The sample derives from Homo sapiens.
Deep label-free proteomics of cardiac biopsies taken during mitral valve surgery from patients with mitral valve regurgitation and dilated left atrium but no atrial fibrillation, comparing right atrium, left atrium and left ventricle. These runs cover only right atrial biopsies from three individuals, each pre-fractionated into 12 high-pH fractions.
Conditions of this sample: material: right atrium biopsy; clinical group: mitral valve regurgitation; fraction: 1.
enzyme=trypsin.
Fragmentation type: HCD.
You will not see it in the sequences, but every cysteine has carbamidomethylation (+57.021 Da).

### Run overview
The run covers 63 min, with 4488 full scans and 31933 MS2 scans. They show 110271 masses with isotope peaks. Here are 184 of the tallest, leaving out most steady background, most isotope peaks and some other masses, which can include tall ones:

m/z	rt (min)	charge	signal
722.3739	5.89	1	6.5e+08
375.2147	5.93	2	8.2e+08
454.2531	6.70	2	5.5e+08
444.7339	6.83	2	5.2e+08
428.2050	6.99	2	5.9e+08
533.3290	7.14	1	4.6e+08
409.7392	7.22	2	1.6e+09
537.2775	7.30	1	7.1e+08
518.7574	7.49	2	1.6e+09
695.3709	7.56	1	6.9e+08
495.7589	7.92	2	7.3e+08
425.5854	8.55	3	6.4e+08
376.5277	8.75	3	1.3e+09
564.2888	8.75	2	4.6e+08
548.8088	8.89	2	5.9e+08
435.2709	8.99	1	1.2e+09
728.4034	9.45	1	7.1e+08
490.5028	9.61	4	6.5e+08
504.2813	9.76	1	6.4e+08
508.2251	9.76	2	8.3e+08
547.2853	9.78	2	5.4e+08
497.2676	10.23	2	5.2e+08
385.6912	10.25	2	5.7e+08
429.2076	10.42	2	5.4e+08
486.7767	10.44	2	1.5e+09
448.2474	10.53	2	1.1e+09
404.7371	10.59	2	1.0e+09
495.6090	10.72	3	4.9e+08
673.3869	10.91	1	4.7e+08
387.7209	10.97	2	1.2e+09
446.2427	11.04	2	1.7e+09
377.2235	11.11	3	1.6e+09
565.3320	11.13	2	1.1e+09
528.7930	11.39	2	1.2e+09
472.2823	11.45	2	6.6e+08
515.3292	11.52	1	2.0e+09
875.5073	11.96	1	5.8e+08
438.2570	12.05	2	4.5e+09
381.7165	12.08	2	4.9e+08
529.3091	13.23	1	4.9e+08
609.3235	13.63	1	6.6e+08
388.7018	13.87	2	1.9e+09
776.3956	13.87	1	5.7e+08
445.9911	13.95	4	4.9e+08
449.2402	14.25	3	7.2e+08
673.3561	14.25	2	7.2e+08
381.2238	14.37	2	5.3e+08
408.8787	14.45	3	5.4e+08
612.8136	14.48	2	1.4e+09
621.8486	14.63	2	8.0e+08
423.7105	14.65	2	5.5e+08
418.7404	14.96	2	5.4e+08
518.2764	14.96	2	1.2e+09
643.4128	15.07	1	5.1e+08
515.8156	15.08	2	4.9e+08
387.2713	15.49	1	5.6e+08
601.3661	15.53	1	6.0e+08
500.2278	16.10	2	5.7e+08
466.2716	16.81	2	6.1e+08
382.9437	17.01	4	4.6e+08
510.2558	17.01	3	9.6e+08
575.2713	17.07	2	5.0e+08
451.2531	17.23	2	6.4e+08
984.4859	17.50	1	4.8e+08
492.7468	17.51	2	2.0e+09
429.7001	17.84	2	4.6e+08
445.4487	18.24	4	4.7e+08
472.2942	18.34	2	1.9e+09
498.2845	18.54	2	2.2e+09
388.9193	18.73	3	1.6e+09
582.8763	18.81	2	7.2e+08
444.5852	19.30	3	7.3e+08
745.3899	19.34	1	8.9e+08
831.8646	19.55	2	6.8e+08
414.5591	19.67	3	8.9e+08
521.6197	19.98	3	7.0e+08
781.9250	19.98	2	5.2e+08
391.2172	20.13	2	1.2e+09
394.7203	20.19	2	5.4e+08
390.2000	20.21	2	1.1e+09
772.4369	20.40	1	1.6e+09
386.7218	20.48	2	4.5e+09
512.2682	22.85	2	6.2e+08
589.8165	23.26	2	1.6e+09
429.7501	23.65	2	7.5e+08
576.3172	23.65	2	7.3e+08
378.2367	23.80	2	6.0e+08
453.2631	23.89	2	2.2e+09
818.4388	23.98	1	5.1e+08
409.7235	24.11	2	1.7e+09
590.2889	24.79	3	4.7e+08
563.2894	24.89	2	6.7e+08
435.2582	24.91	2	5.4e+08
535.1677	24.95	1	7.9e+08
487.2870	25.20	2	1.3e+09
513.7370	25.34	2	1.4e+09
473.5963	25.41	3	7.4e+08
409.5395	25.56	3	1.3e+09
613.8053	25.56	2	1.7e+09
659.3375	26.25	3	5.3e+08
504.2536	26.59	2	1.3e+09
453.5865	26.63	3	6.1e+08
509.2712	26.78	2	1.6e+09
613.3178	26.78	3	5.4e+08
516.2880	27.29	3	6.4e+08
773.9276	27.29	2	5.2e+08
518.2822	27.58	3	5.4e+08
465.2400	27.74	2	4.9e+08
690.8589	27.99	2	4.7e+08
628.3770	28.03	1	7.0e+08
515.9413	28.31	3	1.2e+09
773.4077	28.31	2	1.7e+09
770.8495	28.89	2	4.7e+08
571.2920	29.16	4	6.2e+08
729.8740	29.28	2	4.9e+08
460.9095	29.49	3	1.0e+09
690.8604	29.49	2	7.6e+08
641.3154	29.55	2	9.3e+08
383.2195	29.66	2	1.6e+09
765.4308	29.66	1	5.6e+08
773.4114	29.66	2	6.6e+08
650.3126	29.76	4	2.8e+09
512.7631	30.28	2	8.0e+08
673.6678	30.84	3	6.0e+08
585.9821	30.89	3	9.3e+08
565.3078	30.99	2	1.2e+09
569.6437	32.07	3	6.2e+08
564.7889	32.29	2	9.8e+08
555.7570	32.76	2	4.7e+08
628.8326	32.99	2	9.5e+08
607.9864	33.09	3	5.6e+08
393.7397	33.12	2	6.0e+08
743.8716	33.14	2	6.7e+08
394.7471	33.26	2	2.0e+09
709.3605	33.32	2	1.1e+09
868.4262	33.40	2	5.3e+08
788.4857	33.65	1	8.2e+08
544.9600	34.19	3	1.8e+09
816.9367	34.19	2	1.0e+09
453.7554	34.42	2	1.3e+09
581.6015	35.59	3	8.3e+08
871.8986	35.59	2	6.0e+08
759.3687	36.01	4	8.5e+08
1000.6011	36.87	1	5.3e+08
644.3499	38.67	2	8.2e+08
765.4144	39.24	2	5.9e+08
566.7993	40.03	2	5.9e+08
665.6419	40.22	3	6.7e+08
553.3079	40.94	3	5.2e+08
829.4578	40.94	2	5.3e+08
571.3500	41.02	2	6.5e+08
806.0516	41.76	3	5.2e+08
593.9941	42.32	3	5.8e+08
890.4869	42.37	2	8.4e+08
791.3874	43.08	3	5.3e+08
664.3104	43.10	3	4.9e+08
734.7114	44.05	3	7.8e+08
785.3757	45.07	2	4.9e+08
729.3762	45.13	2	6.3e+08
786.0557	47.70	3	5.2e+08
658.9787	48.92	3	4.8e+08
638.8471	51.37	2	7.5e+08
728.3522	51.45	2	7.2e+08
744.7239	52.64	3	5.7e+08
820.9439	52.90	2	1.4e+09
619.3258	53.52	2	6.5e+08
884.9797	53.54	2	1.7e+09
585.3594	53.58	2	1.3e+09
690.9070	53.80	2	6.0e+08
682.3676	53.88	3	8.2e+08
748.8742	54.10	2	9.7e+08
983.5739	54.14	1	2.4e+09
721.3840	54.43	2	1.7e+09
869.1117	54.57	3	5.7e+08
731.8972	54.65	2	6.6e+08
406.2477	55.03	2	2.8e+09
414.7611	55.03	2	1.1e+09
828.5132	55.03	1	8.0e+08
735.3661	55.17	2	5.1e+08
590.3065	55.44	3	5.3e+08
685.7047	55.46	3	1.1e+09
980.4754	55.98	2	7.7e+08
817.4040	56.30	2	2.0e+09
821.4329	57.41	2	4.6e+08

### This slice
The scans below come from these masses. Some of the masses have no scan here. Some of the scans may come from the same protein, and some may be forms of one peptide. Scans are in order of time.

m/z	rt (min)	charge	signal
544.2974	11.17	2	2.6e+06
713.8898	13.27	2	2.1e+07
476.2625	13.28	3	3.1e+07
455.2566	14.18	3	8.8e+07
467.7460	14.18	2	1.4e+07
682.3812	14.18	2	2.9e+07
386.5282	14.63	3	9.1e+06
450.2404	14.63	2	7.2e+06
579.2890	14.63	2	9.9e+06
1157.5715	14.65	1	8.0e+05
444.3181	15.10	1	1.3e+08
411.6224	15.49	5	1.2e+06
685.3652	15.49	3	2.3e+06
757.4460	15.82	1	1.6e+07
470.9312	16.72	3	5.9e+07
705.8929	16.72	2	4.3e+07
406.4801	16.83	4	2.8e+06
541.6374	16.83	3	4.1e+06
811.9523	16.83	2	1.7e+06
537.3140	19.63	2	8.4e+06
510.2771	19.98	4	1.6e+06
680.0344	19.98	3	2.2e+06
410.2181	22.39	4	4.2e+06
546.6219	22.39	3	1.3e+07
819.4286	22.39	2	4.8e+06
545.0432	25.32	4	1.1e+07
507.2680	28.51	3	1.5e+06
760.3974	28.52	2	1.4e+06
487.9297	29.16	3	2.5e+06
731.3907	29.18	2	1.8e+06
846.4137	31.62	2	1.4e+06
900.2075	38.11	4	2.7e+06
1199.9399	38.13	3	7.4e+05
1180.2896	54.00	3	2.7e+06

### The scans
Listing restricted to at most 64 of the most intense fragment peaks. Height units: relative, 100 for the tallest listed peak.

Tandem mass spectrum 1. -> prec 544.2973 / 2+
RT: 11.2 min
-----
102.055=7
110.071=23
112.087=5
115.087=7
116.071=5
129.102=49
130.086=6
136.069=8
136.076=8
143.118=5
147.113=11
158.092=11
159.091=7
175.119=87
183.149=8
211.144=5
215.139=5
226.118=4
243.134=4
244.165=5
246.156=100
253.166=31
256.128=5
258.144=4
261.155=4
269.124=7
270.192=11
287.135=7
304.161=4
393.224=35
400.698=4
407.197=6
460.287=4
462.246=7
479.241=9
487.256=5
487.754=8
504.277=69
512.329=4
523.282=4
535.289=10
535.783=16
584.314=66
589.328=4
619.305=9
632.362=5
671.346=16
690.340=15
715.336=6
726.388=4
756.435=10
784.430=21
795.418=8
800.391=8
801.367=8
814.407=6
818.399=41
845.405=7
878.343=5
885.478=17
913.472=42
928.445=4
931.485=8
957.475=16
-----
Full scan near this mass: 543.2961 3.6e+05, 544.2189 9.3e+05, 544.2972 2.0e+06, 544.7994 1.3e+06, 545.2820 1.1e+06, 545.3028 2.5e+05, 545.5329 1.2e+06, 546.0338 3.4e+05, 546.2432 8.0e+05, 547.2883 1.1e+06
Candidate: IRQADSLER (prob. 99%)
From: Rab GTPase-binding effector protein 1 (RABEP1, Q15276)
Annotation:
175.119 → y1 +R
304.161 → y2 +E
504.277 → y4 +SL
619.305 → y5 +D
690.340 → y6 +A
818.399 → y7 +Q
487.754 → y8++ +R
270.192 → b2 +IR
584.314 → b5 +QAD
671.346 → b6 +S
784.430 → b7 +L
913.472 → b8 +E
158.092 → y1-NH3
287.135 → y2-NH3
800.391 → y7-H2O
801.367 → y7-NH3
400.698 → y7-H2O++
957.475 → y8-NH3
479.241 → y8-NH3++
253.166 → b2-NH3
756.435 → a7
885.478 → a8
535.289 → parent-H2O++
535.783 → parent-NH3++
215.139 → internal-LE-CO
243.134 → internal-LE
102.055 → E immonium
112.087 → R-NH3 immonium

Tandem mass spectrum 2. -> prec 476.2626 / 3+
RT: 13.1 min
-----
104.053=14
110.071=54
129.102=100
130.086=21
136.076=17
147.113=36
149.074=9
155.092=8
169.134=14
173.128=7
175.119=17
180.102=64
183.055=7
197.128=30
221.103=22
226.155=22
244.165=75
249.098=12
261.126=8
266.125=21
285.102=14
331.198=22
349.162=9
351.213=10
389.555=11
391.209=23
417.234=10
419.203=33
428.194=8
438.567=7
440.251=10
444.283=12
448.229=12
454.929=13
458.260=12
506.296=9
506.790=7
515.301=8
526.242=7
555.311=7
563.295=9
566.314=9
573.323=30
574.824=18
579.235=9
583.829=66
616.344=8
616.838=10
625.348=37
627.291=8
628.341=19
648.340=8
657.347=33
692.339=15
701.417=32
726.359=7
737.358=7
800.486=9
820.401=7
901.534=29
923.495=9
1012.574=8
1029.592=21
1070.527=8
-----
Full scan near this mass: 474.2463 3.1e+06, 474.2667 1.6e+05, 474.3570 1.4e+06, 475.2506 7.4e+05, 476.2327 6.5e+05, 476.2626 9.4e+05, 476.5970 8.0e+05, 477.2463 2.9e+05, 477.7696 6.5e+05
Candidate: IM(+15.99)HQTVKELSPK (prob. 99%)
From: Hexokinase-1 (HK1, P19367)
Annotation:
147.113 → y1 +K
244.165 → y2 +P
331.198 → y3 +S
444.283 → y4 +L
573.323 → y5 +E
701.417 → y6 +K
351.213 → y6++
800.486 → y7 +V
901.534 → y8 +T
1029.592 → y9 +Q
515.301 → y9++
583.829 → y10++ +H
389.555 → y10+++
657.347 → y11++ +M(+15.99)
438.567 → y11+++
261.126 → b2 +IM(+15.99)
526.242 → b4 +HQ
627.291 → b5 +T
726.359 → b6 +V
129.102 → y1-H2O
130.086 → y1-NH3
226.155 → y2-H2O
555.311 → y5-H2O
1012.574 → y9-NH3
506.296 → y9-H2O++
506.790 → y9-NH3++
574.824 → y10-H2O++
625.348 → y11-CH4SO++
648.340 → y11-H2O++
197.128 → b2-CH4SO
563.295 → b5-CH4SO
454.929 → parent-CH4SO+++
266.125 → internal-HQ
285.102 → internal-M(+15.99)H
458.260 → internal-TVKE
104.053 → M immonium
110.071 → H immonium

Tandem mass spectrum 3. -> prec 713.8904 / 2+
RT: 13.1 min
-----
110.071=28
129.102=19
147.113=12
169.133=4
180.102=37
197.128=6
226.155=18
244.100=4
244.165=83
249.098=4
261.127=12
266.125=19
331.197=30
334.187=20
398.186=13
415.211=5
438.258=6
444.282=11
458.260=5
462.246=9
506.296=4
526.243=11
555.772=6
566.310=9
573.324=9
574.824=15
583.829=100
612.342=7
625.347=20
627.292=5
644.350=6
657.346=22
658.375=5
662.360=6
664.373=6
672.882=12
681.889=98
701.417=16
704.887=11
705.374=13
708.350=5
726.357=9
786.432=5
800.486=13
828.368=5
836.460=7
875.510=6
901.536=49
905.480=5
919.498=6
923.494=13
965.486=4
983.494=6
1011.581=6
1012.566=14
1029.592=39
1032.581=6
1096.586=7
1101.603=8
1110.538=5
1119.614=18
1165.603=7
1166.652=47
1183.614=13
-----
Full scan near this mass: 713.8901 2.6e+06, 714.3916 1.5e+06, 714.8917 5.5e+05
Same neutral mass as scan 2, in a different charge state and at about the same time. Recurring here: that scan's y4, y5, y6, y7, y8, y9, y10++ and y11++.
Candidate: IM(+15.99)HQTVKELSPK (prob. 99%)
From: Hexokinase-1 (HK1, P19367)
Annotation:
147.113 → y1 +K
244.165 → y2 +P
331.197 → y3 +S
444.282 → y4 +L
573.324 → y5 +E
701.417 → y6 +K
800.486 → y7 +V
901.536 → y8 +T
1029.592 → y9 +Q
1166.652 → y10 +H
583.829 → y10++
657.346 → y11++ +M(+15.99)
261.127 → b2 +IM(+15.99)
398.186 → b3 +H
526.243 → b4 +Q
627.292 → b5 +T
726.357 → b6 +V
983.494 → b8 +KE
1096.586 → b9 +L
1183.614 → b10 +S
129.102 → y1-H2O
226.155 → y2-H2O
1011.581 → y9-H2O
1012.566 → y9-NH3
506.296 → y9-H2O++
574.824 → y10-H2O++
625.347 → y11-CH4SO++
197.128 → b2-CH4SO
334.187 → b3-CH4SO
462.246 → b4-CH4SO
662.360 → b6-CH4SO
708.350 → b6-H2O
919.498 → b8-CH4SO
965.486 → b8-H2O
1032.581 → b9-CH4SO
1119.614 → b10-CH4SO
1165.603 → b10-H2O
681.889 → parent-CH4SO++
704.887 → parent-H2O++
705.374 → parent-NH3++
266.125 → internal-HQ
458.260 → internal-TVKE
110.071 → H immonium

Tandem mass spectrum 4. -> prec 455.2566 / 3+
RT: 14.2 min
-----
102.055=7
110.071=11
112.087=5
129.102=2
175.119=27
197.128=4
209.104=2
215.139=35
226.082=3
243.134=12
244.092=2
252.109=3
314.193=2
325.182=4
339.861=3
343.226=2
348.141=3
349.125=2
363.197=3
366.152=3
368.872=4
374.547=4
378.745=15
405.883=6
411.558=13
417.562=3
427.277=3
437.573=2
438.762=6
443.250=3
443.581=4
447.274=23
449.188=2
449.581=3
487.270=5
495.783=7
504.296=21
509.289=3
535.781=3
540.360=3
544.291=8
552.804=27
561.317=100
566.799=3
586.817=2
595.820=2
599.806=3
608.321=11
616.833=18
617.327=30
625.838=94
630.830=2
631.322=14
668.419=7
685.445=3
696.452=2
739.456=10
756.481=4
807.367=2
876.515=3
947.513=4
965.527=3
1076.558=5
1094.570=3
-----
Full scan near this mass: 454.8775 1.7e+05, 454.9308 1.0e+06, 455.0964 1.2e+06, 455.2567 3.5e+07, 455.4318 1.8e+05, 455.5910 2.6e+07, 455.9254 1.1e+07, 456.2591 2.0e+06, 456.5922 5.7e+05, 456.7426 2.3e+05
Candidate: LENNHAQLLRR (prob. 99%)
From: Caveolae-associated protein 2 (CAVIN2, O95810)
Annotation:
175.119 → y1 +R
685.445 → y5
343.226 → y5++
756.481 → y6 +A
378.745 → y6++
447.274 → y7++ +H
504.296 → y8++ +N
561.317 → y9++ +N
374.547 → y9+++
625.838 → y10++ +E
417.562 → y10+++
243.134 → b2 +LE
807.367 → b7
314.193 → y2-NH3
427.277 → y3-NH3
540.360 → y4-NH3
668.419 → y5-NH3
739.456 → y6-NH3
876.515 → y7-NH3
438.762 → y7-NH3++
495.783 → y8-NH3++
552.804 → y9-NH3++
616.833 → y10-H2O++
617.327 → y10-NH3++
586.817 → b10-NH3++
215.139 → a2
449.581 → parent-NH3+++
209.104 → internal-HA
226.082 → internal-EN-H2O
244.092 → internal-EN
252.109 → internal-NH
366.152 → internal-NNH
102.055 → E immonium
110.071 → H immonium
112.087 → R-NH3 immonium

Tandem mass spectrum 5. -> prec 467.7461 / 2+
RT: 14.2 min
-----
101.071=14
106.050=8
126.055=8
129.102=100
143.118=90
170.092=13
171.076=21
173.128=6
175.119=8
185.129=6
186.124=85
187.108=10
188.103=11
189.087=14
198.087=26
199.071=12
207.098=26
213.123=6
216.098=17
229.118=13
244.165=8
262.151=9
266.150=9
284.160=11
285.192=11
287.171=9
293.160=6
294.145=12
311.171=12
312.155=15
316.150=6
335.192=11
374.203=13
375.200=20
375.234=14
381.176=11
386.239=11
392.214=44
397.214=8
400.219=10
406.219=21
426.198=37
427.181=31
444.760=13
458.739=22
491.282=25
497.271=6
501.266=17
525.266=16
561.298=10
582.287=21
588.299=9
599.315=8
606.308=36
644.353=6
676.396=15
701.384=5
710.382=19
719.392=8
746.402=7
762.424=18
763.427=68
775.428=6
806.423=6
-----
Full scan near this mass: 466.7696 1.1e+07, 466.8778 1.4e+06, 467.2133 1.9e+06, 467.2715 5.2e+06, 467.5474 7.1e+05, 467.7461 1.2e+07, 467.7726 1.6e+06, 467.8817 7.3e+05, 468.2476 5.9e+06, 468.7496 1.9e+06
Candidate: QSIDVGKTS (prob. 99%)
From: Adrenodoxin, mitochondrial (FDX1, P10109)
Annotation:
106.050 → y1 +S
207.098 → y2 +T
335.192 → y3 +K
392.214 → y4 +G
491.282 → y5 +V
606.308 → y6 +D
719.392 → y7 +I
806.423 → y8 +S
216.098 → b2 +QS
189.087 → y2-H2O
374.203 → y4-H2O
588.299 → y6-H2O
701.384 → y7-H2O
198.087 → b2-H2O
199.071 → b2-NH3
311.171 → b3-H2O
312.155 → b3-NH3
426.198 → b4-H2O
427.181 → b4-NH3
525.266 → b5-H2O
582.287 → b6-H2O
710.382 → b7-H2O
406.219 → b8-H2O++
101.071 → a1
188.103 → a2
458.739 → parent-H2O++
186.124 → internal-GK
229.118 → internal-ID
285.192 → internal-VGK
287.171 → internal-GKT
316.150 → internal-SID
386.239 → internal-VGKT
400.219 → internal-DVGK

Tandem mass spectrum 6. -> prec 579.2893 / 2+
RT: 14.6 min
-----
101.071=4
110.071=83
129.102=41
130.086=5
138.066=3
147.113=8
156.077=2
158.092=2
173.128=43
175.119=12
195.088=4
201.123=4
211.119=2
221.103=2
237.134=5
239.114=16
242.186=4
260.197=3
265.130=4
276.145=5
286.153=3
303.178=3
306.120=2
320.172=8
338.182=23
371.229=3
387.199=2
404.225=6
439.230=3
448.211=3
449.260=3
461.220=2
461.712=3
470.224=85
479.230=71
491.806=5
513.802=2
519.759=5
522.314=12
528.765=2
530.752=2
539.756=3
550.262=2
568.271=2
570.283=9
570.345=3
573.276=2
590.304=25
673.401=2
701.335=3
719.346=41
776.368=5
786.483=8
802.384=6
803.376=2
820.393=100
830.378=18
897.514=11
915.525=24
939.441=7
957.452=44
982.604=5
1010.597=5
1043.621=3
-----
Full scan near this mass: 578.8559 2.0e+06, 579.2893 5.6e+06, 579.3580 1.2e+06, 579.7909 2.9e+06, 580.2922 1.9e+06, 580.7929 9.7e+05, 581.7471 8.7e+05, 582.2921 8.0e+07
Candidate: TVHTEWTQR (prob. 99%)
From: Acylamino-acid-releasing enzyme (APEH, P13798)
Annotation:
175.119 → y1 +R
303.178 → y2 +Q
404.225 → y3 +T
590.304 → y4 +W
719.346 → y5 +E
820.393 → y6 +T
957.452 → y7 +H
479.230 → y7++
528.765 → y8++ +V
201.123 → b2 +TV
338.182 → b3 +H
439.230 → b4 +T
568.271 → b5 +E
158.092 → y1-NH3
286.153 → y2-NH3
387.199 → y3-NH3
573.276 → y4-NH3
701.335 → y5-H2O
802.384 → y6-H2O
939.441 → y7-H2O
470.224 → y7-H2O++
519.759 → y8-H2O++
320.172 → b3-H2O
550.262 → b5-H2O
173.128 → a2
570.283 → parent-H2O++
211.119 → internal-HT-CO
221.103 → internal-HT-H2O
237.134 → internal-VH
239.114 → internal-HT
101.071 → Q immonium
110.071 → H immonium

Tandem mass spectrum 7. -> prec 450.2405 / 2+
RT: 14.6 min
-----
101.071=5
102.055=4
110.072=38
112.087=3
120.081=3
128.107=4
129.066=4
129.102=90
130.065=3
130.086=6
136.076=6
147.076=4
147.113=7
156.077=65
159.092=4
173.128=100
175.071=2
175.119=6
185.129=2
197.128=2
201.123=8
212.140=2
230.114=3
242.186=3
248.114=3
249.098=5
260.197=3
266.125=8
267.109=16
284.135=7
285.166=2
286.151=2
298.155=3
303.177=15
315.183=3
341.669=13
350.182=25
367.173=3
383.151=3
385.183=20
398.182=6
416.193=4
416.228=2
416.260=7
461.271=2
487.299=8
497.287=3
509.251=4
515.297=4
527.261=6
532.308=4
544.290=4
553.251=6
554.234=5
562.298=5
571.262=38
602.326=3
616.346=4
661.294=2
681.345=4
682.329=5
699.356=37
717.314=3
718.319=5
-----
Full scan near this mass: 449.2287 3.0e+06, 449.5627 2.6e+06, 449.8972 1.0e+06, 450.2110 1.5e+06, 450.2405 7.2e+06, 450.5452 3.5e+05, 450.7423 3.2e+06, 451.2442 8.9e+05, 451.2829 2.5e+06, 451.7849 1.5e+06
Candidate: SIKWTQH (prob. 99%)
From: Cysteine desulfurase (NFS1, Q9Y697)
Annotation:
156.077 → y1 +H
284.135 → y2 +Q
385.183 → y3 +T
571.262 → y4 +W
699.356 → y5 +K
350.182 → y5++
201.123 → b2 +SI
515.297 → b4 +KW
616.346 → b5 +T
266.125 → y2-H2O
267.109 → y2-NH3
367.173 → y3-H2O
553.251 → y4-H2O
554.234 → y4-NH3
681.345 → y5-H2O
682.329 → y5-NH3
341.669 → y5-NH3++
497.287 → b4-H2O
173.128 → a2
487.299 → a4
230.114 → internal-TQ
242.186 → internal-IK
315.183 → internal-KW
398.182 → internal-WTQ-H2O
416.193 → internal-WTQ
416.228 → internal-KWT
544.290 → internal-KWTQ
101.071 → Q immonium
110.072 → H immonium
159.092 → W immonium

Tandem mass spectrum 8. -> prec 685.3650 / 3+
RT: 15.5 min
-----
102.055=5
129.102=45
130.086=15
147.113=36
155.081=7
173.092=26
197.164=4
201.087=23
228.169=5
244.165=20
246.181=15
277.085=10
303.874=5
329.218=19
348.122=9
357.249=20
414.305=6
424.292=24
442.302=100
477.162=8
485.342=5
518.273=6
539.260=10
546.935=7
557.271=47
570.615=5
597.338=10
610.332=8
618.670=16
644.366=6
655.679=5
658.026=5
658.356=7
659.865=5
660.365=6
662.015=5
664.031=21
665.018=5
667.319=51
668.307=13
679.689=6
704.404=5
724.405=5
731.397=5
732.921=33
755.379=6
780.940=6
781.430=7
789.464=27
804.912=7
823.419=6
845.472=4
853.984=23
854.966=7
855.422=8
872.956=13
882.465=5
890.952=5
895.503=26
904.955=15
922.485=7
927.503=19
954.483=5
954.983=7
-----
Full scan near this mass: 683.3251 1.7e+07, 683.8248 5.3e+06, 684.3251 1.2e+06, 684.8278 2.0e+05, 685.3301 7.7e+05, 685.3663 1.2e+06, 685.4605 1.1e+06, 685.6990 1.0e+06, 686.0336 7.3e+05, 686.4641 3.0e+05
Candidate: AEM(+15.99)ELGLRKQTHNNAVVK (prob. 99%)
From: Hexokinase-1 (HK1, P19367)
Annotation:
147.113 → y1 +K
246.181 → y2 +V
644.366 → y6
781.430 → y7 +H
704.404 → y12++
732.921 → y13++ +G
789.464 → y14++ +L
853.984 → y15++ +E
927.503 → y16++ +M(+15.99)
618.670 → y16+++
201.087 → b2 +AE
348.122 → b3 +M(+15.99)
477.162 → b4 +E
855.422 → b15++
904.955 → b16++ +V
954.483 → b17++ +V
129.102 → y1-H2O
130.086 → y1-NH3
228.169 → y2-H2O
724.405 → y13-NH3++
845.472 → y15-NH3++
895.503 → y16-CH4SO++
173.092 → a2
664.031 → parent-CH4SO+++
679.689 → parent-NH3+++
102.055 → E immonium
954.983 → b17++ 13C

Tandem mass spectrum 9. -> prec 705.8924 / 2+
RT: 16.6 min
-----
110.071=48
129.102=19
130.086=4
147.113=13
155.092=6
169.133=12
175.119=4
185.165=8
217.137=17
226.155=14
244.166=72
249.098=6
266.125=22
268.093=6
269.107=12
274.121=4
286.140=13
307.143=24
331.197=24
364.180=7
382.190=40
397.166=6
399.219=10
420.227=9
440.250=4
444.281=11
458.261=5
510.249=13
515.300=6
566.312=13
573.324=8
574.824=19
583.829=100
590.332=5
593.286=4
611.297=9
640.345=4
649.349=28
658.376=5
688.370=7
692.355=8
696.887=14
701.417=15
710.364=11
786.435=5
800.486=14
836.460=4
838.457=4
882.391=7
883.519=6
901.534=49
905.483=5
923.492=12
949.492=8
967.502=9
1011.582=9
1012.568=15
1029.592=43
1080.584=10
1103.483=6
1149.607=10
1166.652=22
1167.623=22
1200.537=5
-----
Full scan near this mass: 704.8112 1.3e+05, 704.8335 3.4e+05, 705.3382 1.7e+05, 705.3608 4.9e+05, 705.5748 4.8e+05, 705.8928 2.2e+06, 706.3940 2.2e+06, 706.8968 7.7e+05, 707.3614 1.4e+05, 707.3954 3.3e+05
Against scan 2, the neutral mass is about 16.00 Da lighter. Shared peaks include scan 2's y4, y5, y6, y7, y8, y9, y9++ and y10++. Moved by the same mass, divided by the ion's charge: that scan's b4 to 510.249, b5 to 611.297, b6 to 710.364, y11++ to 649.349.
Candidate: IMHQTVKELSPK (prob. 99%)
From: Hexokinase-1 (HK1, P19367)
Annotation:
147.113 → y1 +K
244.166 → y2 +P
331.197 → y3 +S
444.281 → y4 +L
573.324 → y5 +E
701.417 → y6 +K
800.486 → y7 +V
901.534 → y8 +T
1029.592 → y9 +Q
515.300 → y9++
1166.652 → y10 +H
583.829 → y10++
649.349 → y11++ +M
382.190 → b3 +IMH
510.249 → b4 +Q
611.297 → b5 +T
710.364 → b6 +V
838.457 → b7 +K
967.502 → b8 +E
1080.584 → b9 +L
1167.623 → b10 +S
129.102 → y1-H2O
130.086 → y1-NH3
226.155 → y2-H2O
883.519 → y8-H2O
1011.582 → y9-H2O
1012.568 → y9-NH3
574.824 → y10-H2O++
640.345 → y11-H2O++
364.180 → b3-H2O
593.286 → b5-H2O
692.355 → b6-H2O
949.492 → b8-H2O
1149.607 → b10-H2O
217.137 → a2
696.887 → parent-H2O++
266.125 → internal-HQ
269.107 → internal-MH
397.166 → internal-MHQ
458.261 → internal-TVKE
110.071 → H immonium

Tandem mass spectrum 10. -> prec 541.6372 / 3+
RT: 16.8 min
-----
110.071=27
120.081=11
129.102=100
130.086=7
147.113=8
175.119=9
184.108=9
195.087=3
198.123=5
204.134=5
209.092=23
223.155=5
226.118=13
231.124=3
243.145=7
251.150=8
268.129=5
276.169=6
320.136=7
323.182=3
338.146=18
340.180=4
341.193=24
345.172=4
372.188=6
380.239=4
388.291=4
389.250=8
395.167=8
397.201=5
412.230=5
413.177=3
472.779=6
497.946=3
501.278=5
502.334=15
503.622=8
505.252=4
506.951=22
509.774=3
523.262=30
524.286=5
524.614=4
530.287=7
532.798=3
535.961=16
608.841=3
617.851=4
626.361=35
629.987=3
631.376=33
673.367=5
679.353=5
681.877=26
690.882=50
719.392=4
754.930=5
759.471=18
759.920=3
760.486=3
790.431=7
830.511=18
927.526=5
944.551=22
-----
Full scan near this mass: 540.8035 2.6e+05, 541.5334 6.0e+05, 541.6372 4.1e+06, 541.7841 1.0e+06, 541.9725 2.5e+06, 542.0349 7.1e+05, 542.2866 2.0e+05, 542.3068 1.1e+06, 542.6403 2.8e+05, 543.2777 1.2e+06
Candidate: NKEGLHNAKEILTR (prob. 99%)
From: Hexokinase-1 (HK1, P19367)
Annotation:
175.119 → y1 +R
276.169 → y2 +T
389.250 → y3 +L
502.334 → y4 +I
631.376 → y5 +E
759.471 → y6 +K
380.239 → y6++
830.511 → y7 +A
944.551 → y8 +N
472.779 → y8++
626.361 → y11++ +GLH
690.882 → y12++ +E
754.930 → y13++ +K
503.622 → y13+++
243.145 → b2 +NK
372.188 → b3 +E
679.353 → b6 +GLH
340.180 → b6++
397.201 → b7++ +N
927.526 → y8-NH3
532.798 → y9-NH3++
617.851 → y11-NH3++
681.877 → y12-H2O++
226.118 → b2-NH3
524.286 → b5-H2O
535.961 → parent-NH3+++
223.155 → internal-LH-CO
251.150 → internal-LH
110.071 → H immonium

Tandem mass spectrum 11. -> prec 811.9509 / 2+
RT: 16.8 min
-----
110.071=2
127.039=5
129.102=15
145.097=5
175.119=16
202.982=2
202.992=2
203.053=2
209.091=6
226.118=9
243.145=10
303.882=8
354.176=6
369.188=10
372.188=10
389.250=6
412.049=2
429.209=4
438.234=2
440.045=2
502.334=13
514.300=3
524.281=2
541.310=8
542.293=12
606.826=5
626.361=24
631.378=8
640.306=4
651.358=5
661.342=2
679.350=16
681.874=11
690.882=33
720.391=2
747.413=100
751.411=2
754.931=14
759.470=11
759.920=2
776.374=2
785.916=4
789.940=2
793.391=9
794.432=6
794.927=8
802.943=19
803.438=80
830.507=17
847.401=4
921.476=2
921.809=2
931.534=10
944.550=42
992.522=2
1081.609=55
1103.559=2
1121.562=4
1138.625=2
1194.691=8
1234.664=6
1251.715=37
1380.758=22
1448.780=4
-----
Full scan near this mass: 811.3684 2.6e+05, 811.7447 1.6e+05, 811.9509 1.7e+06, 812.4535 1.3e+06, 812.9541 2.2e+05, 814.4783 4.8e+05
Same neutral mass as scan 10, at another charge and at about the same time. The peaks in common include scan 10's y4, y5, y6, y7, y8, y11++, y12++ and y13++.
Candidate: NKEGLHNAKEILTR (prob. 99%)
From: Hexokinase-1 (HK1, P19367)
Annotation:
175.119 → y1 +R
389.250 → y3 +LT
502.334 → y4 +I
631.378 → y5 +E
759.470 → y6 +K
830.507 → y7 +A
944.550 → y8 +N
1081.609 → y9 +H
541.310 → y9++
1194.691 → y10 +L
1251.715 → y11 +G
626.361 → y11++
1380.758 → y12 +E
690.882 → y12++
754.931 → y13++ +K
243.145 → b2 +NK
372.188 → b3 +E
429.209 → b4 +G
542.293 → b5 +L
679.350 → b6 +H
793.391 → b7 +N
992.522 → b9 +AK
1121.562 → b10 +E
1448.780 → b13 +ILT
681.874 → y12-H2O++
226.118 → b2-NH3
354.176 → b3-H2O
524.281 → b5-H2O
661.342 → b6-H2O
776.374 → b7-NH3
847.401 → b8-NH3
1103.559 → b10-H2O
514.300 → a5
651.358 → a6
802.943 → parent-H2O++
803.438 → parent-NH3++
110.071 → H immonium

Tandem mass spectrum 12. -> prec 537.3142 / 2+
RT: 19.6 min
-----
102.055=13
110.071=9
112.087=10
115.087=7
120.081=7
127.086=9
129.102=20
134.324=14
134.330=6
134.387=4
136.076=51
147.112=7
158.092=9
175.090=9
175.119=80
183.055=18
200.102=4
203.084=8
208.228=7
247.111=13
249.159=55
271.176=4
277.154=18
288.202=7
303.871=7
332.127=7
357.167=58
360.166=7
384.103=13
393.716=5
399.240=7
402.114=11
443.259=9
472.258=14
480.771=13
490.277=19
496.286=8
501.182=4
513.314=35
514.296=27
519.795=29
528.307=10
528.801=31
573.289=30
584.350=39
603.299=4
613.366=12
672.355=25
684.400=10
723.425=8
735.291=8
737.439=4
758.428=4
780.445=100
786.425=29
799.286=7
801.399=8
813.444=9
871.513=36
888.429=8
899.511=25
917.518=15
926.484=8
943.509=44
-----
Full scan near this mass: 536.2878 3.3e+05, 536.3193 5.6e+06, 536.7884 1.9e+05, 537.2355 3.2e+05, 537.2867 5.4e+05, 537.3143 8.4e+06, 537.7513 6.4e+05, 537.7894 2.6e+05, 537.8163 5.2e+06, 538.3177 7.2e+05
Candidate: LYGRAPQLR (prob. 99%)
From: Protein AMBP (AMBP, P02760)
Annotation:
175.119 → y1 +R
288.202 → y2 +L
513.314 → y4 +PQ
584.350 → y5 +A
399.240 → y7++ +GR
480.771 → y8++ +Y
277.154 → b2 +LY
490.277 → b4 +GR
786.425 → b7 +APQ
393.716 → b7++
899.511 → b8 +L
158.092 → y1-NH3
271.176 → y2-NH3
496.286 → y4-NH3
723.425 → y6-NH3
780.445 → y7-NH3
943.509 → y8-NH3
249.159 → a2
758.428 → a7
871.513 → a8
528.307 → parent-H2O++
528.801 → parent-NH3++
112.087 → R-NH3 immonium
136.076 → Y immonium

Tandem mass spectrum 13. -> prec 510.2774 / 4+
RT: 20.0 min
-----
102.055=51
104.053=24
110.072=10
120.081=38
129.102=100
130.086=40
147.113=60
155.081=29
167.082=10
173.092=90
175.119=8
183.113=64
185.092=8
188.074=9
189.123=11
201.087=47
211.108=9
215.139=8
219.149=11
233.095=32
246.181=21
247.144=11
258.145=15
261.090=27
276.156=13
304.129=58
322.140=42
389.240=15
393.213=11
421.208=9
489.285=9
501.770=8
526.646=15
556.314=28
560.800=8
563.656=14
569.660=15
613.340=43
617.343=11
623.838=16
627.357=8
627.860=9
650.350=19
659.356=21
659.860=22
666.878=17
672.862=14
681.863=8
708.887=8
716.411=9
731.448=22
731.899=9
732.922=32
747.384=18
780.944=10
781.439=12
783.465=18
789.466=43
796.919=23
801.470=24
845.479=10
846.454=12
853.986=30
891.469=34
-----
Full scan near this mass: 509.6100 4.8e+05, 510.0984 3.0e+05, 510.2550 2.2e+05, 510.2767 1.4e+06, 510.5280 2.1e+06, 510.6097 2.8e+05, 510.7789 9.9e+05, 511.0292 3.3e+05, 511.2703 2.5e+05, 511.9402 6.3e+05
Against scan 8, the neutral mass is about 15.99 Da lighter. Recurring here: that scan's b2, y1, y2, y13++, y14++ and y15++. Moved by the same mass, divided by the ion's charge: that scan's y16+++ to 613.340.
Candidate: AEMELGLRKQTHNNAVVK (prob. 90%)
From: Hexokinase-1 (HK1, P19367)
Annotation:
147.113 → y1 +K
246.181 → y2 +V
732.922 → y13++
789.466 → y14++ +L
526.646 → y14+++
853.986 → y15++ +E
569.660 → y15+++
613.340 → y16+++ +M
201.087 → b2 +AE
129.102 → y1-H2O
130.086 → y1-NH3
845.479 → y15-NH3++
173.092 → a2
304.129 → a3
102.055 → E immonium
104.053 → M immonium
110.072 → H immonium

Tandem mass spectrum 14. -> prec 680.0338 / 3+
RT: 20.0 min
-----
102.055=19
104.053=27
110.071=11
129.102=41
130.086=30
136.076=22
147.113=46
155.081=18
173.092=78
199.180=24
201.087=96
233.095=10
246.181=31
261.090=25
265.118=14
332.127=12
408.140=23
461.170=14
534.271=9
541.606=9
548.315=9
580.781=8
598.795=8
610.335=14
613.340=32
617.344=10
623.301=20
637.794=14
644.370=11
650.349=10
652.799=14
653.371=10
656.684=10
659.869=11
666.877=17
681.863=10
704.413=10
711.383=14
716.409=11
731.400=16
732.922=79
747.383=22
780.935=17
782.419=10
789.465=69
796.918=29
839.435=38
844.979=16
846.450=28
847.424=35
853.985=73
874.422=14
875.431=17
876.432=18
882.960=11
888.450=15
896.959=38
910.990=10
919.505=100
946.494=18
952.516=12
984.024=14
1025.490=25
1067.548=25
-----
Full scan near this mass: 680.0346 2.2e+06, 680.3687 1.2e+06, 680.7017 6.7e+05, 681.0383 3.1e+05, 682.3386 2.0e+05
Same neutral mass as scan 13, in a different charge state and at about the same time. The peaks in common include scan 13's b2, y1, y2, y13++, y14++, y15++ and y16+++.
Candidate: AEMELGLRKQTHNNAVVK (prob. 99%)
From: Hexokinase-1 (HK1, P19367)
Annotation:
147.113 → y1 +K
246.181 → y2 +V
644.370 → y6
704.413 → y12++
732.922 → y13++ +G
789.465 → y14++ +L
853.985 → y15++ +E
919.505 → y16++ +M
613.340 → y16+++
984.024 → y17++ +E
201.087 → b2 +AE
332.127 → b3 +M
461.170 → b4 +E
847.424 → b15++
896.959 → b16++ +V
946.494 → b17++ +V
129.102 → y1-H2O
130.086 → y1-NH3
844.979 → y15-H2O++
910.990 → y16-NH3++
888.450 → b16-NH3++
173.092 → a2
233.095 → internal-EM-CO
261.090 → internal-EM
102.055 → E immonium
104.053 → M immonium
110.071 → H immonium

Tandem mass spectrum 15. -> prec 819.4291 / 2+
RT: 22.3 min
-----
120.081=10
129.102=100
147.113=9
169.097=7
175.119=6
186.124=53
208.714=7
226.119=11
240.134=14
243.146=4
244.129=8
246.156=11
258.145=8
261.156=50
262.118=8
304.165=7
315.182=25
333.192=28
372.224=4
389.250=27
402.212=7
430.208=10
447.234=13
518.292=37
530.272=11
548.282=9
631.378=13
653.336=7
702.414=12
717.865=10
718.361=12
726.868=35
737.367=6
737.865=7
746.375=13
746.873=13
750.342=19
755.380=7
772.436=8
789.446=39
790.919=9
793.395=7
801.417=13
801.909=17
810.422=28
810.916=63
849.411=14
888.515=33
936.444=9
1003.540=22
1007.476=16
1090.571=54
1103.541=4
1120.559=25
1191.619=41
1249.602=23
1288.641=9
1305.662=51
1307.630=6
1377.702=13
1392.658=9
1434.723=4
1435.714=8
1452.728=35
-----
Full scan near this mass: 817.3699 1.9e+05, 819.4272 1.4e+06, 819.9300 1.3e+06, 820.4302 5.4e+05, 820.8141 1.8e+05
Candidate: GKFNTSDVSAIEKNK (prob. 99%)
From: Hexokinase-1 (HK1, P19367)
Annotation:
147.113 → y1 +K
261.156 → y2 +N
389.250 → y3 +K
518.292 → y4 +E
631.378 → y5 +I
702.414 → y6 +A
789.446 → y7 +S
888.515 → y8 +V
1003.540 → y9 +D
1090.571 → y10 +S
1191.619 → y11 +T
1305.662 → y12 +N
653.336 → y12++
1452.728 → y13 +F
726.868 → y13++
790.919 → y14++ +K
186.124 → b2 +GK
333.192 → b3 +F
447.234 → b4 +N
548.282 → b5 +T
750.342 → b7 +SD
849.411 → b8 +V
936.444 → b9 +S
1007.476 → b10 +A
1120.559 → b11 +I
1249.602 → b12 +E
1377.702 → b13 +K
746.375 → b14++ +N
129.102 → y1-H2O
243.146 → y2-H2O
244.129 → y2-NH3
372.224 → y3-NH3
1288.641 → y12-NH3
1434.723 → y13-H2O
1435.714 → y13-NH3
717.865 → y13-H2O++
718.361 → y13-NH3++
169.097 → b2-NH3
315.182 → b3-H2O
430.208 → b4-NH3
530.272 → b5-H2O
1103.541 → b11-NH3
737.367 → b14-H2O++
737.865 → b14-NH3++
810.422 → parent-H2O++
810.916 → parent-NH3++
240.134 → internal-EK-H2O
258.145 → internal-EK
262.118 → internal-FN
120.081 → F immonium
746.873 → b14++ 13C

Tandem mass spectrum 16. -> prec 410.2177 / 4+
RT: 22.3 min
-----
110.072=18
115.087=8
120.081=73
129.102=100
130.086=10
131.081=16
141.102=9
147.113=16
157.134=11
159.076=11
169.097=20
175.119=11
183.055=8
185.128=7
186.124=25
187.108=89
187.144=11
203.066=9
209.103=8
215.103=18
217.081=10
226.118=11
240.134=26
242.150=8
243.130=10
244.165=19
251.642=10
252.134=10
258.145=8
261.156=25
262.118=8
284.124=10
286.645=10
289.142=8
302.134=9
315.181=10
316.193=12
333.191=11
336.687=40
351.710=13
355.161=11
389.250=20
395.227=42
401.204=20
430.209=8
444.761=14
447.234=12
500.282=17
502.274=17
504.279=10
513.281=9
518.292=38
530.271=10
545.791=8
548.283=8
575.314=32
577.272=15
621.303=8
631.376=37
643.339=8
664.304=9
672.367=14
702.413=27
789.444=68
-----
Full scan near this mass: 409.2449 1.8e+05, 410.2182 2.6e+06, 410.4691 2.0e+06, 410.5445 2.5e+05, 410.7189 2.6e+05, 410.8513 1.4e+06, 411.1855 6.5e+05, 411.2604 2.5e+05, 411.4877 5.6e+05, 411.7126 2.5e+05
Same neutral mass as scan 15, in a different charge state and at about the same time. Shared peaks include that scan's b5, y1, y2, y3, y4, y5, y6 and y7.
Candidate: GKFNTSDVSAIEKNK (prob. 99%)
From: Hexokinase-1 (HK1, P19367)
Annotation:
147.113 → y1 +K
261.156 → y2 +N
131.081 → y2++
389.250 → y3 +K
518.292 → y4 +E
631.376 → y5 +I
316.193 → y5++
702.413 → y6 +A
351.710 → y6++
789.444 → y7 +S
395.227 → y7++
444.761 → y8++ +V
502.274 → y9++ +D
545.791 → y10++ +S
186.124 → b2 +GK
333.191 → b3 +F
447.234 → b4 +N
548.283 → b5 +T
129.102 → y1-H2O
130.086 → y1-NH3
500.282 → y4-H2O
169.097 → b2-NH3
315.181 → b3-H2O
430.209 → b4-NH3
530.271 → b5-H2O
157.134 → internal-AI-CO
159.076 → internal-SA
185.128 → internal-AI
187.108 → internal-VS
203.066 → internal-SD
215.103 → internal-DV
240.134 → internal-EK-H2O
258.145 → internal-EK
262.118 → internal-FN
284.124 → internal-SDV-H2O
302.134 → internal-SDV
401.204 → internal-SAIE
120.081 → F immonium

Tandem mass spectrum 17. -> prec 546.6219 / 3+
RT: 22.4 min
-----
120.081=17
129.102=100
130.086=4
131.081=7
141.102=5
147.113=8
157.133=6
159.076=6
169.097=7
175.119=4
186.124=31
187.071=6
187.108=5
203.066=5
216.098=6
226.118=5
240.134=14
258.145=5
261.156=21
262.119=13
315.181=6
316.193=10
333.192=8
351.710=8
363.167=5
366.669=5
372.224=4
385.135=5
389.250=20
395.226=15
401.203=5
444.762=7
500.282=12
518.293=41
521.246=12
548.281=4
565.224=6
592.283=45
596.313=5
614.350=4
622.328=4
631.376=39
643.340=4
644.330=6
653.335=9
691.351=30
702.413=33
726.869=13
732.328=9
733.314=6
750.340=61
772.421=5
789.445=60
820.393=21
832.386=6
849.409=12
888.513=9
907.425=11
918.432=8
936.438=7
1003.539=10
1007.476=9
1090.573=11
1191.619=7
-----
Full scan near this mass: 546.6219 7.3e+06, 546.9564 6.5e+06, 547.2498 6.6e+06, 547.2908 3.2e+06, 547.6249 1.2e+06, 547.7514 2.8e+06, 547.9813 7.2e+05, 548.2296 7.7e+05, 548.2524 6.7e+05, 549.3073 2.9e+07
The same neutral mass as scan 15, at another charge and at about the same time. Recurring here: that scan's y6, y7, y8, y9, y10, y11, y12++ and y13++.
Candidate: GKFNTSDVSAIEKNK (prob. 99%)
From: Hexokinase-1 (HK1, P19367)
Annotation:
147.113 → y1 +K
261.156 → y2 +N
131.081 → y2++
389.250 → y3 +K
518.293 → y4 +E
631.376 → y5 +I
316.193 → y5++
702.413 → y6 +A
351.710 → y6++
789.445 → y7 +S
395.226 → y7++
888.513 → y8 +V
444.762 → y8++
1003.539 → y9 +D
1090.573 → y10 +S
1191.619 → y11 +T
596.313 → y11++
653.335 → y12++ +N
726.869 → y13++ +F
186.124 → b2 +GK
333.192 → b3 +F
548.281 → b5 +NT
750.340 → b7 +SD
849.409 → b8 +V
936.438 → b9 +S
1007.476 → b10 +A
129.102 → y1-H2O
130.086 → y1-NH3
372.224 → y3-NH3
500.282 → y4-H2O
614.350 → y5-NH3
772.421 → y7-NH3
644.330 → y12-H2O++
169.097 → b2-NH3
315.181 → b3-H2O
732.328 → b7-H2O
733.314 → b7-NH3
366.669 → b7-H2O++
832.386 → b8-NH3
918.432 → b9-H2O
159.076 → internal-SA
187.108 → internal-VS
203.066 → internal-SD
216.098 → internal-NT
240.134 → internal-EK-H2O
258.145 → internal-EK
262.119 → internal-FN
363.167 → internal-FNT
401.203 → internal-SAIE
120.081 → F immonium

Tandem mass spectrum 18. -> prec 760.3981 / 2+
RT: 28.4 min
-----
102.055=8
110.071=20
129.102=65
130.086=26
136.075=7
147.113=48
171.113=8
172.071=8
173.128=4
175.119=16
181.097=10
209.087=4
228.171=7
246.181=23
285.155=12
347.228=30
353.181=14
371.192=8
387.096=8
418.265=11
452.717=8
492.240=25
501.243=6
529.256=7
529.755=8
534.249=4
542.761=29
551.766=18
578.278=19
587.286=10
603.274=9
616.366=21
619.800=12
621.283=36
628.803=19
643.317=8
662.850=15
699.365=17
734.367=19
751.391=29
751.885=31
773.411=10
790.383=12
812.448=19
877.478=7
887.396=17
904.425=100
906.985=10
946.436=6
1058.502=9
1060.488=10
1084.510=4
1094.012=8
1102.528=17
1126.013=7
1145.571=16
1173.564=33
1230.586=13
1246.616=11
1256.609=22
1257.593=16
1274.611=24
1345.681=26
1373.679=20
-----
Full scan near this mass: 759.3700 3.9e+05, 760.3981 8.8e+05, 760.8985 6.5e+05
Candidate: NGLSRDFNPTATVK (prob. 99%)
From: Hexokinase-1 (HK1, P19367)
Annotation:
147.113 → y1 +K
246.181 → y2 +V
347.228 → y3 +T
418.265 → y4 +A
616.366 → y6 +PT
877.478 → y8 +FN
172.071 → b2 +NG
285.155 → b3 +L
643.317 → b6 +SRD
790.383 → b7 +F
904.425 → b8 +N
452.717 → b8++
501.243 → b9++ +P
1102.528 → b10 +T
551.766 → b10++
1173.564 → b11 +A
587.286 → b11++
1274.611 → b12 +T
1373.679 → b13 +V
129.102 → y1-H2O
130.086 → y1-NH3
228.171 → y2-H2O
887.396 → b8-NH3
492.240 → b9-H2O++
1084.510 → b10-H2O
542.761 → b10-H2O++
578.278 → b11-H2O++
1256.609 → b12-H2O
1257.593 → b12-NH3
628.803 → b12-H2O++
1145.571 → a11
1246.616 → a12
1345.681 → a13
751.391 → parent-H2O++
751.885 → parent-NH3++
171.113 → internal-GL
371.192 → internal-PTAT

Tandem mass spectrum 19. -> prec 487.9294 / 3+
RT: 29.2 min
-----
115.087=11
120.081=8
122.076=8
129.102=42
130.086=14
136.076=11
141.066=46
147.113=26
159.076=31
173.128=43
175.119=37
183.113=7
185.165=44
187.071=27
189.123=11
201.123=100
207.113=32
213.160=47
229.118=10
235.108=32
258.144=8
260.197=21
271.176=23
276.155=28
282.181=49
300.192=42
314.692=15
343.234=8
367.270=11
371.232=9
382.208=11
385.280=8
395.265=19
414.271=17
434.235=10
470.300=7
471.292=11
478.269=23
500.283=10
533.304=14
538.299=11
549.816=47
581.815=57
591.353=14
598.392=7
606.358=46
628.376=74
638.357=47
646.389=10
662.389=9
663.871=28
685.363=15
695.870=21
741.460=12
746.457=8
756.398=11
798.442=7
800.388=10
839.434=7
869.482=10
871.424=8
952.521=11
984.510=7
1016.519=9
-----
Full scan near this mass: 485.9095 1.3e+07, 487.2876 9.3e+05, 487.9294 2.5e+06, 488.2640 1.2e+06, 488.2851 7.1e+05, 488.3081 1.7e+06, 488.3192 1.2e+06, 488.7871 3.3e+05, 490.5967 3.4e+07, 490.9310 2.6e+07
Candidate: ADISREQAIAM(+15.99)LK (prob. 99%)
From: Tensin-3 (TNS3, Q68CZ2)
Annotation:
147.113 → y1 +K
260.197 → y2 +L
478.269 → y4 +AM(+15.99)
591.353 → y5 +I
662.389 → y6 +A
538.299 → y9++ +REQ
581.815 → y10++ +S
638.357 → y11++ +I
695.870 → y12++ +D
187.071 → b2 +AD
800.388 → b7
871.424 → b8 +A
984.510 → b9 +I
129.102 → y1-H2O
130.086 → y1-NH3
343.234 → y3-CH4SO
414.271 → y4-CH4SO
598.392 → y6-CH4SO
549.816 → y10-CH4SO++
606.358 → y11-CH4SO++
663.871 → y12-CH4SO++
159.076 → a2

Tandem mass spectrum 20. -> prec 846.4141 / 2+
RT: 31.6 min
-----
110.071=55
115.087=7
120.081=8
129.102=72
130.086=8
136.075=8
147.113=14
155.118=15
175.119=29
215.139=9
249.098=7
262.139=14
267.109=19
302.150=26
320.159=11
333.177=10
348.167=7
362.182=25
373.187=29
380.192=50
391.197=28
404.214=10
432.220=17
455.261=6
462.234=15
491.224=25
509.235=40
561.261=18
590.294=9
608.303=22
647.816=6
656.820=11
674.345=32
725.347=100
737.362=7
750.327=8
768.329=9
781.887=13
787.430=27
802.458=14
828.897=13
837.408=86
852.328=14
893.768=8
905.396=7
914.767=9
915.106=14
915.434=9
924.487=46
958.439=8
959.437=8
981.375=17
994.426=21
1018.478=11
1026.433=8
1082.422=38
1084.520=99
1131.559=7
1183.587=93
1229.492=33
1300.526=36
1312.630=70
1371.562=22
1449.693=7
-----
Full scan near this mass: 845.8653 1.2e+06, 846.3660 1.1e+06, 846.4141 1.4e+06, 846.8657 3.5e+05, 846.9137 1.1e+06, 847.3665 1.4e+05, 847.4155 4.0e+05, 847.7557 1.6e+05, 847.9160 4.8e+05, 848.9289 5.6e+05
Candidate: ELHEVCHLLEQER (prob. 99%)
From: Rab GTPase-binding effector protein 1 (RABEP1, Q15276)
Annotation:
175.119 → y1 +R
432.220 → y3 +QE
561.261 → y4 +E
674.345 → y5 +L
787.430 → y6 +L
924.487 → y7 +H
1084.520 → y8 +C
1183.587 → y9 +V
1312.630 → y10 +E
656.820 → y10++
1449.693 → y11 +H
725.347 → y11++
781.887 → y12++ +L
380.192 → b3 +ELH
509.235 → b4 +E
608.303 → b5 +V
768.329 → b6 +C
905.396 → b7 +H
1018.478 → b8 +L
1131.559 → b9 +L
647.816 → y10-H2O++
362.182 → b3-H2O
491.224 → b4-H2O
590.294 → b5-H2O
750.327 → b6-H2O
215.139 → a2
837.408 → parent-H2O++
249.098 → internal-HE-H2O
267.109 → internal-HE
110.071 → H immonium

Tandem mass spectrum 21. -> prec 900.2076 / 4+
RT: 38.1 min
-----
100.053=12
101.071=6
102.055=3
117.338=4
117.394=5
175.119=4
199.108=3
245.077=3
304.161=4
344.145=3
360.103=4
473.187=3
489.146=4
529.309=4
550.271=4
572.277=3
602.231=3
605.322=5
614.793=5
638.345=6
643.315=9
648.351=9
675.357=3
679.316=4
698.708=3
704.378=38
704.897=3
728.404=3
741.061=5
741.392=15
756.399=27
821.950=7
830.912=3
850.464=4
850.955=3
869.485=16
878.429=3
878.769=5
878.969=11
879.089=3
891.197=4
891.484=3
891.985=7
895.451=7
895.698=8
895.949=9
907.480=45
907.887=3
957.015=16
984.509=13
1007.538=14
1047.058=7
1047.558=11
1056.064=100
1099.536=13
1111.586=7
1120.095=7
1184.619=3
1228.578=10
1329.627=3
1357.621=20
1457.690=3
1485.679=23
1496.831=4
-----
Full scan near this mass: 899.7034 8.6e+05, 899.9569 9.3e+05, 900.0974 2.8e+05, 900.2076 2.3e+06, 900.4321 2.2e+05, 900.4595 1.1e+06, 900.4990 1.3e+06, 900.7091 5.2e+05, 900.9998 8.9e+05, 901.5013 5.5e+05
Candidate: GAGRETAILDDEEQPTVGGGPHLGVYPGHRPGLSR with an M+2 precursor (prob. 99%)
From: Tensin-2 (TNS2, Q63HR2)
Annotation:
175.119 → y1 +R
529.309 → y5
648.351 → y12++
704.897 → y13++ +L
821.950 → y15++ +PH
850.464 → y16++ +G
878.969 → y17++ +G
907.480 → y18++ +G
605.322 → y18+++
957.015 → y19++ +V
638.345 → y19+++
1007.538 → y20++ +T
1056.064 → y21++ +P
704.378 → y21+++
1120.095 → y22++ +Q
1184.619 → y23++ +E
572.277 → b6
643.315 → b7 +A
756.399 → b8 +I
869.485 → b9 +L
984.509 → b10 +D
1099.536 → b11 +D
550.271 → b11++
1228.578 → b12 +E
614.793 → b12++
1357.621 → b13 +E
679.316 → b13++
1485.679 → b14 +Q
1047.058 → y21-H2O++
1047.558 → y21-NH3++
1111.586 → y22-NH3++
101.071 → a2
728.404 → a8
1329.627 → a13
1457.690 → a14
895.451 → parent-NH3++++
199.108 → internal-PT
245.077 → internal-DE
344.145 → internal-LDD
360.103 → internal-DDE
473.187 → internal-LDDE
489.146 → internal-DDEE
102.055 → E immonium
895.698 → parent-NH3++++ 13C
895.949 → parent-NH3++++ 13C2

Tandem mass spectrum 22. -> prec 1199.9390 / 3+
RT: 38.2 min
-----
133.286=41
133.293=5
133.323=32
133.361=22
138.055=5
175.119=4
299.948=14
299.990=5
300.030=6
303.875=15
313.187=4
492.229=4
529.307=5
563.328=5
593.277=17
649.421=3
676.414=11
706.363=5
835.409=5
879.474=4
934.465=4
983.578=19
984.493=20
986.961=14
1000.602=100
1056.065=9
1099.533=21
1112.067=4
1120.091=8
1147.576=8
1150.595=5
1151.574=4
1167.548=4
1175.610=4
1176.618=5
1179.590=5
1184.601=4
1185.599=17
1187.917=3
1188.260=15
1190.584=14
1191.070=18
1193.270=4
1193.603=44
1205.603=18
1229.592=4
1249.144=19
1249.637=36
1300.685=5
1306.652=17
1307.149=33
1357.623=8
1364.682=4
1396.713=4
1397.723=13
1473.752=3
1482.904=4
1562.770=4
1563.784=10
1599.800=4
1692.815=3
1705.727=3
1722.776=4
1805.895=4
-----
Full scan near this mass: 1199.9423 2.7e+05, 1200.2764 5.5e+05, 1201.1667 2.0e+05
Candidate: GAGRETAILDDEEQPTVGGGPHLGVYPGHRPGLSR with an M+2 precursor (prob. 90%)
From: Tensin-2 (TNS2, Q63HR2)
Annotation:
175.119 → y1 +R
529.307 → y5
879.474 → y8 +GHR
1056.065 → y21++
1120.091 → y22++ +Q
1184.601 → y23++ +E
1249.144 → y24++ +E
1306.652 → y25++ +D
984.493 → b10
1099.533 → b11 +D
1357.623 → b13 +EE
1175.610 → y23-H2O++
1193.270 → parent-H2O+++
1193.603 → parent-NH3+++
1249.637 → y24++ 13C
1307.149 → y25++ 13C

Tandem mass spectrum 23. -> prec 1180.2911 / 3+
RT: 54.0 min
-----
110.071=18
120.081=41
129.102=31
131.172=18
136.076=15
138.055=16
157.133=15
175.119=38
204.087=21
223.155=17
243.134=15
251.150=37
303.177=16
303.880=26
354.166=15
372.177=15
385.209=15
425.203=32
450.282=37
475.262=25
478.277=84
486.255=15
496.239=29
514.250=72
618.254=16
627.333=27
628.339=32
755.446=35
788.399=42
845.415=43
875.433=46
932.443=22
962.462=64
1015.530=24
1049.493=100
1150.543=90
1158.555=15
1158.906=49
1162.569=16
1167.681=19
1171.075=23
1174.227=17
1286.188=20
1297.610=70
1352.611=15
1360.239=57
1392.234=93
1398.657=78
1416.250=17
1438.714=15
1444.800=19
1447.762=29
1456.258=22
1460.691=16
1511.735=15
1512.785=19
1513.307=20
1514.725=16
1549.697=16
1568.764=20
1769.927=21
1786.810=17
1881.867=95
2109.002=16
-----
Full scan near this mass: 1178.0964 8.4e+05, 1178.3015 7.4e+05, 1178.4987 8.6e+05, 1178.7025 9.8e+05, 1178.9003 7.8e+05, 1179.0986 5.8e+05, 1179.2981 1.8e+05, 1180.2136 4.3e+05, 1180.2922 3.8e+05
Candidate: ELEAAIQPDTSLVSVM(+15.99)TVNNEIGVKQPIAEIGR with an M+1 precursor (prob. 90%)
From: Cysteine desulfurase (NFS1, Q9Y697)
Annotation:
175.119 → y1 +R
755.446 → y7
1167.681 → y11
1286.188 → y24++
1456.258 → y27++ +QPD
1512.785 → y28++ +I
243.134 → b2 +EL
372.177 → b3 +E
514.250 → b5 +AA
627.333 → b6 +I
1447.762 → y27-NH3++
354.166 → b3-H2O
425.203 → b4-H2O
496.239 → b5-H2O
486.255 → a5
385.209 → internal-LEAA
628.339 → b6 13C

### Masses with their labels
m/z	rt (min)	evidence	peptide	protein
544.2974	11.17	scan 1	IRQADSLER	RABEP1
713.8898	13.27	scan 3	IM(+15.99)HQTVKELSPK	HK1
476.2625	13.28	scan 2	IM(+15.99)HQTVKELSPK	HK1
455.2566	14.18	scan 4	LENNHAQLLRR	CAVIN2
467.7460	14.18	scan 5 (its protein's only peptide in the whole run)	QSIDVGKTS	FDX1 (rests on one peptide)
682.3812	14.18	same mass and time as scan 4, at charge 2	LENNHAQLLRR	CAVIN2
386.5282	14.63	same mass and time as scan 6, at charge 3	TVHTEWTQR	APEH
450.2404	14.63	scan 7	SIKWTQH	NFS1
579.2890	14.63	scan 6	TVHTEWTQR	APEH
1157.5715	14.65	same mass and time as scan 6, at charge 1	TVHTEWTQR	APEH
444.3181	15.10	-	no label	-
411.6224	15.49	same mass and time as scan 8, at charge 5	AEM(+15.99)ELGLRKQTHNNAVVK	HK1
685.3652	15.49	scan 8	AEM(+15.99)ELGLRKQTHNNAVVK	HK1
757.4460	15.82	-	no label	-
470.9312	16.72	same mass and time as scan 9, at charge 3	IMHQTVKELSPK	HK1
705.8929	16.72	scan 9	IMHQTVKELSPK	HK1
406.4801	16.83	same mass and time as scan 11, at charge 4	NKEGLHNAKEILTR	HK1
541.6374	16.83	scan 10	NKEGLHNAKEILTR	HK1
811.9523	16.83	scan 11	NKEGLHNAKEILTR	HK1
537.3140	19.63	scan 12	LYGRAPQLR	AMBP
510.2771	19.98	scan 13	AEMELGLRKQTHNNAVVK	HK1
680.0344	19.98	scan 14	AEMELGLRKQTHNNAVVK	HK1
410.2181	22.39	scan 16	GKFNTSDVSAIEKNK	HK1
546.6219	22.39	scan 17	GKFNTSDVSAIEKNK	HK1
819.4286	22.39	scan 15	GKFNTSDVSAIEKNK	HK1
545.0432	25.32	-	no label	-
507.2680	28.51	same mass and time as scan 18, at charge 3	NGLSRDFNPTATVK	HK1
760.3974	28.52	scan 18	NGLSRDFNPTATVK	HK1
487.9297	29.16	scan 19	ADISREQAIAM(+15.99)LK	TNS3
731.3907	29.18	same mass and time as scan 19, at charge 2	ADISREQAIAM(+15.99)LK	TNS3
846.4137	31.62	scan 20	ELHEVCHLLEQER	RABEP1
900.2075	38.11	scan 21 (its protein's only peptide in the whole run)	GAGRETAILDDEEQPTVGGGPHLGVYPGHRPGLSR with an M+2 precursor	TNS2 (rests on one peptide)
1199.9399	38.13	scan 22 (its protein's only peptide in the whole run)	GAGRETAILDDEEQPTVGGGPHLGVYPGHRPGLSR with an M+2 precursor	TNS2 (rests on one peptide)
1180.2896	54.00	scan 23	ELEAAIQPDTSLVSVM(+15.99)TVNNEIGVKQPIAEIGR with an M+1 precursor	NFS1

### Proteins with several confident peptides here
- Scans 1 and 20: 2 peptides of Rab GTPase-binding effector protein 1 (RABEP1, Q15276). These scans cover residues 258-270 and 835-843 of its 862 residues.
- Scans 2, 3, 8, 9, 10, 11, 13, 14, 15, 16, 17 and 18: 5 peptides of Hexokinase-1 (HK1, P19367). These scans cover residues 49-62, 332-358, 493-510 and 874-885 of its 917 residues.
- Scans 7 and 23: 2 peptides of Cysteine desulfurase (NFS1, Q9Y697). These scans cover residues 188-220 and 451-457 of its 457 residues.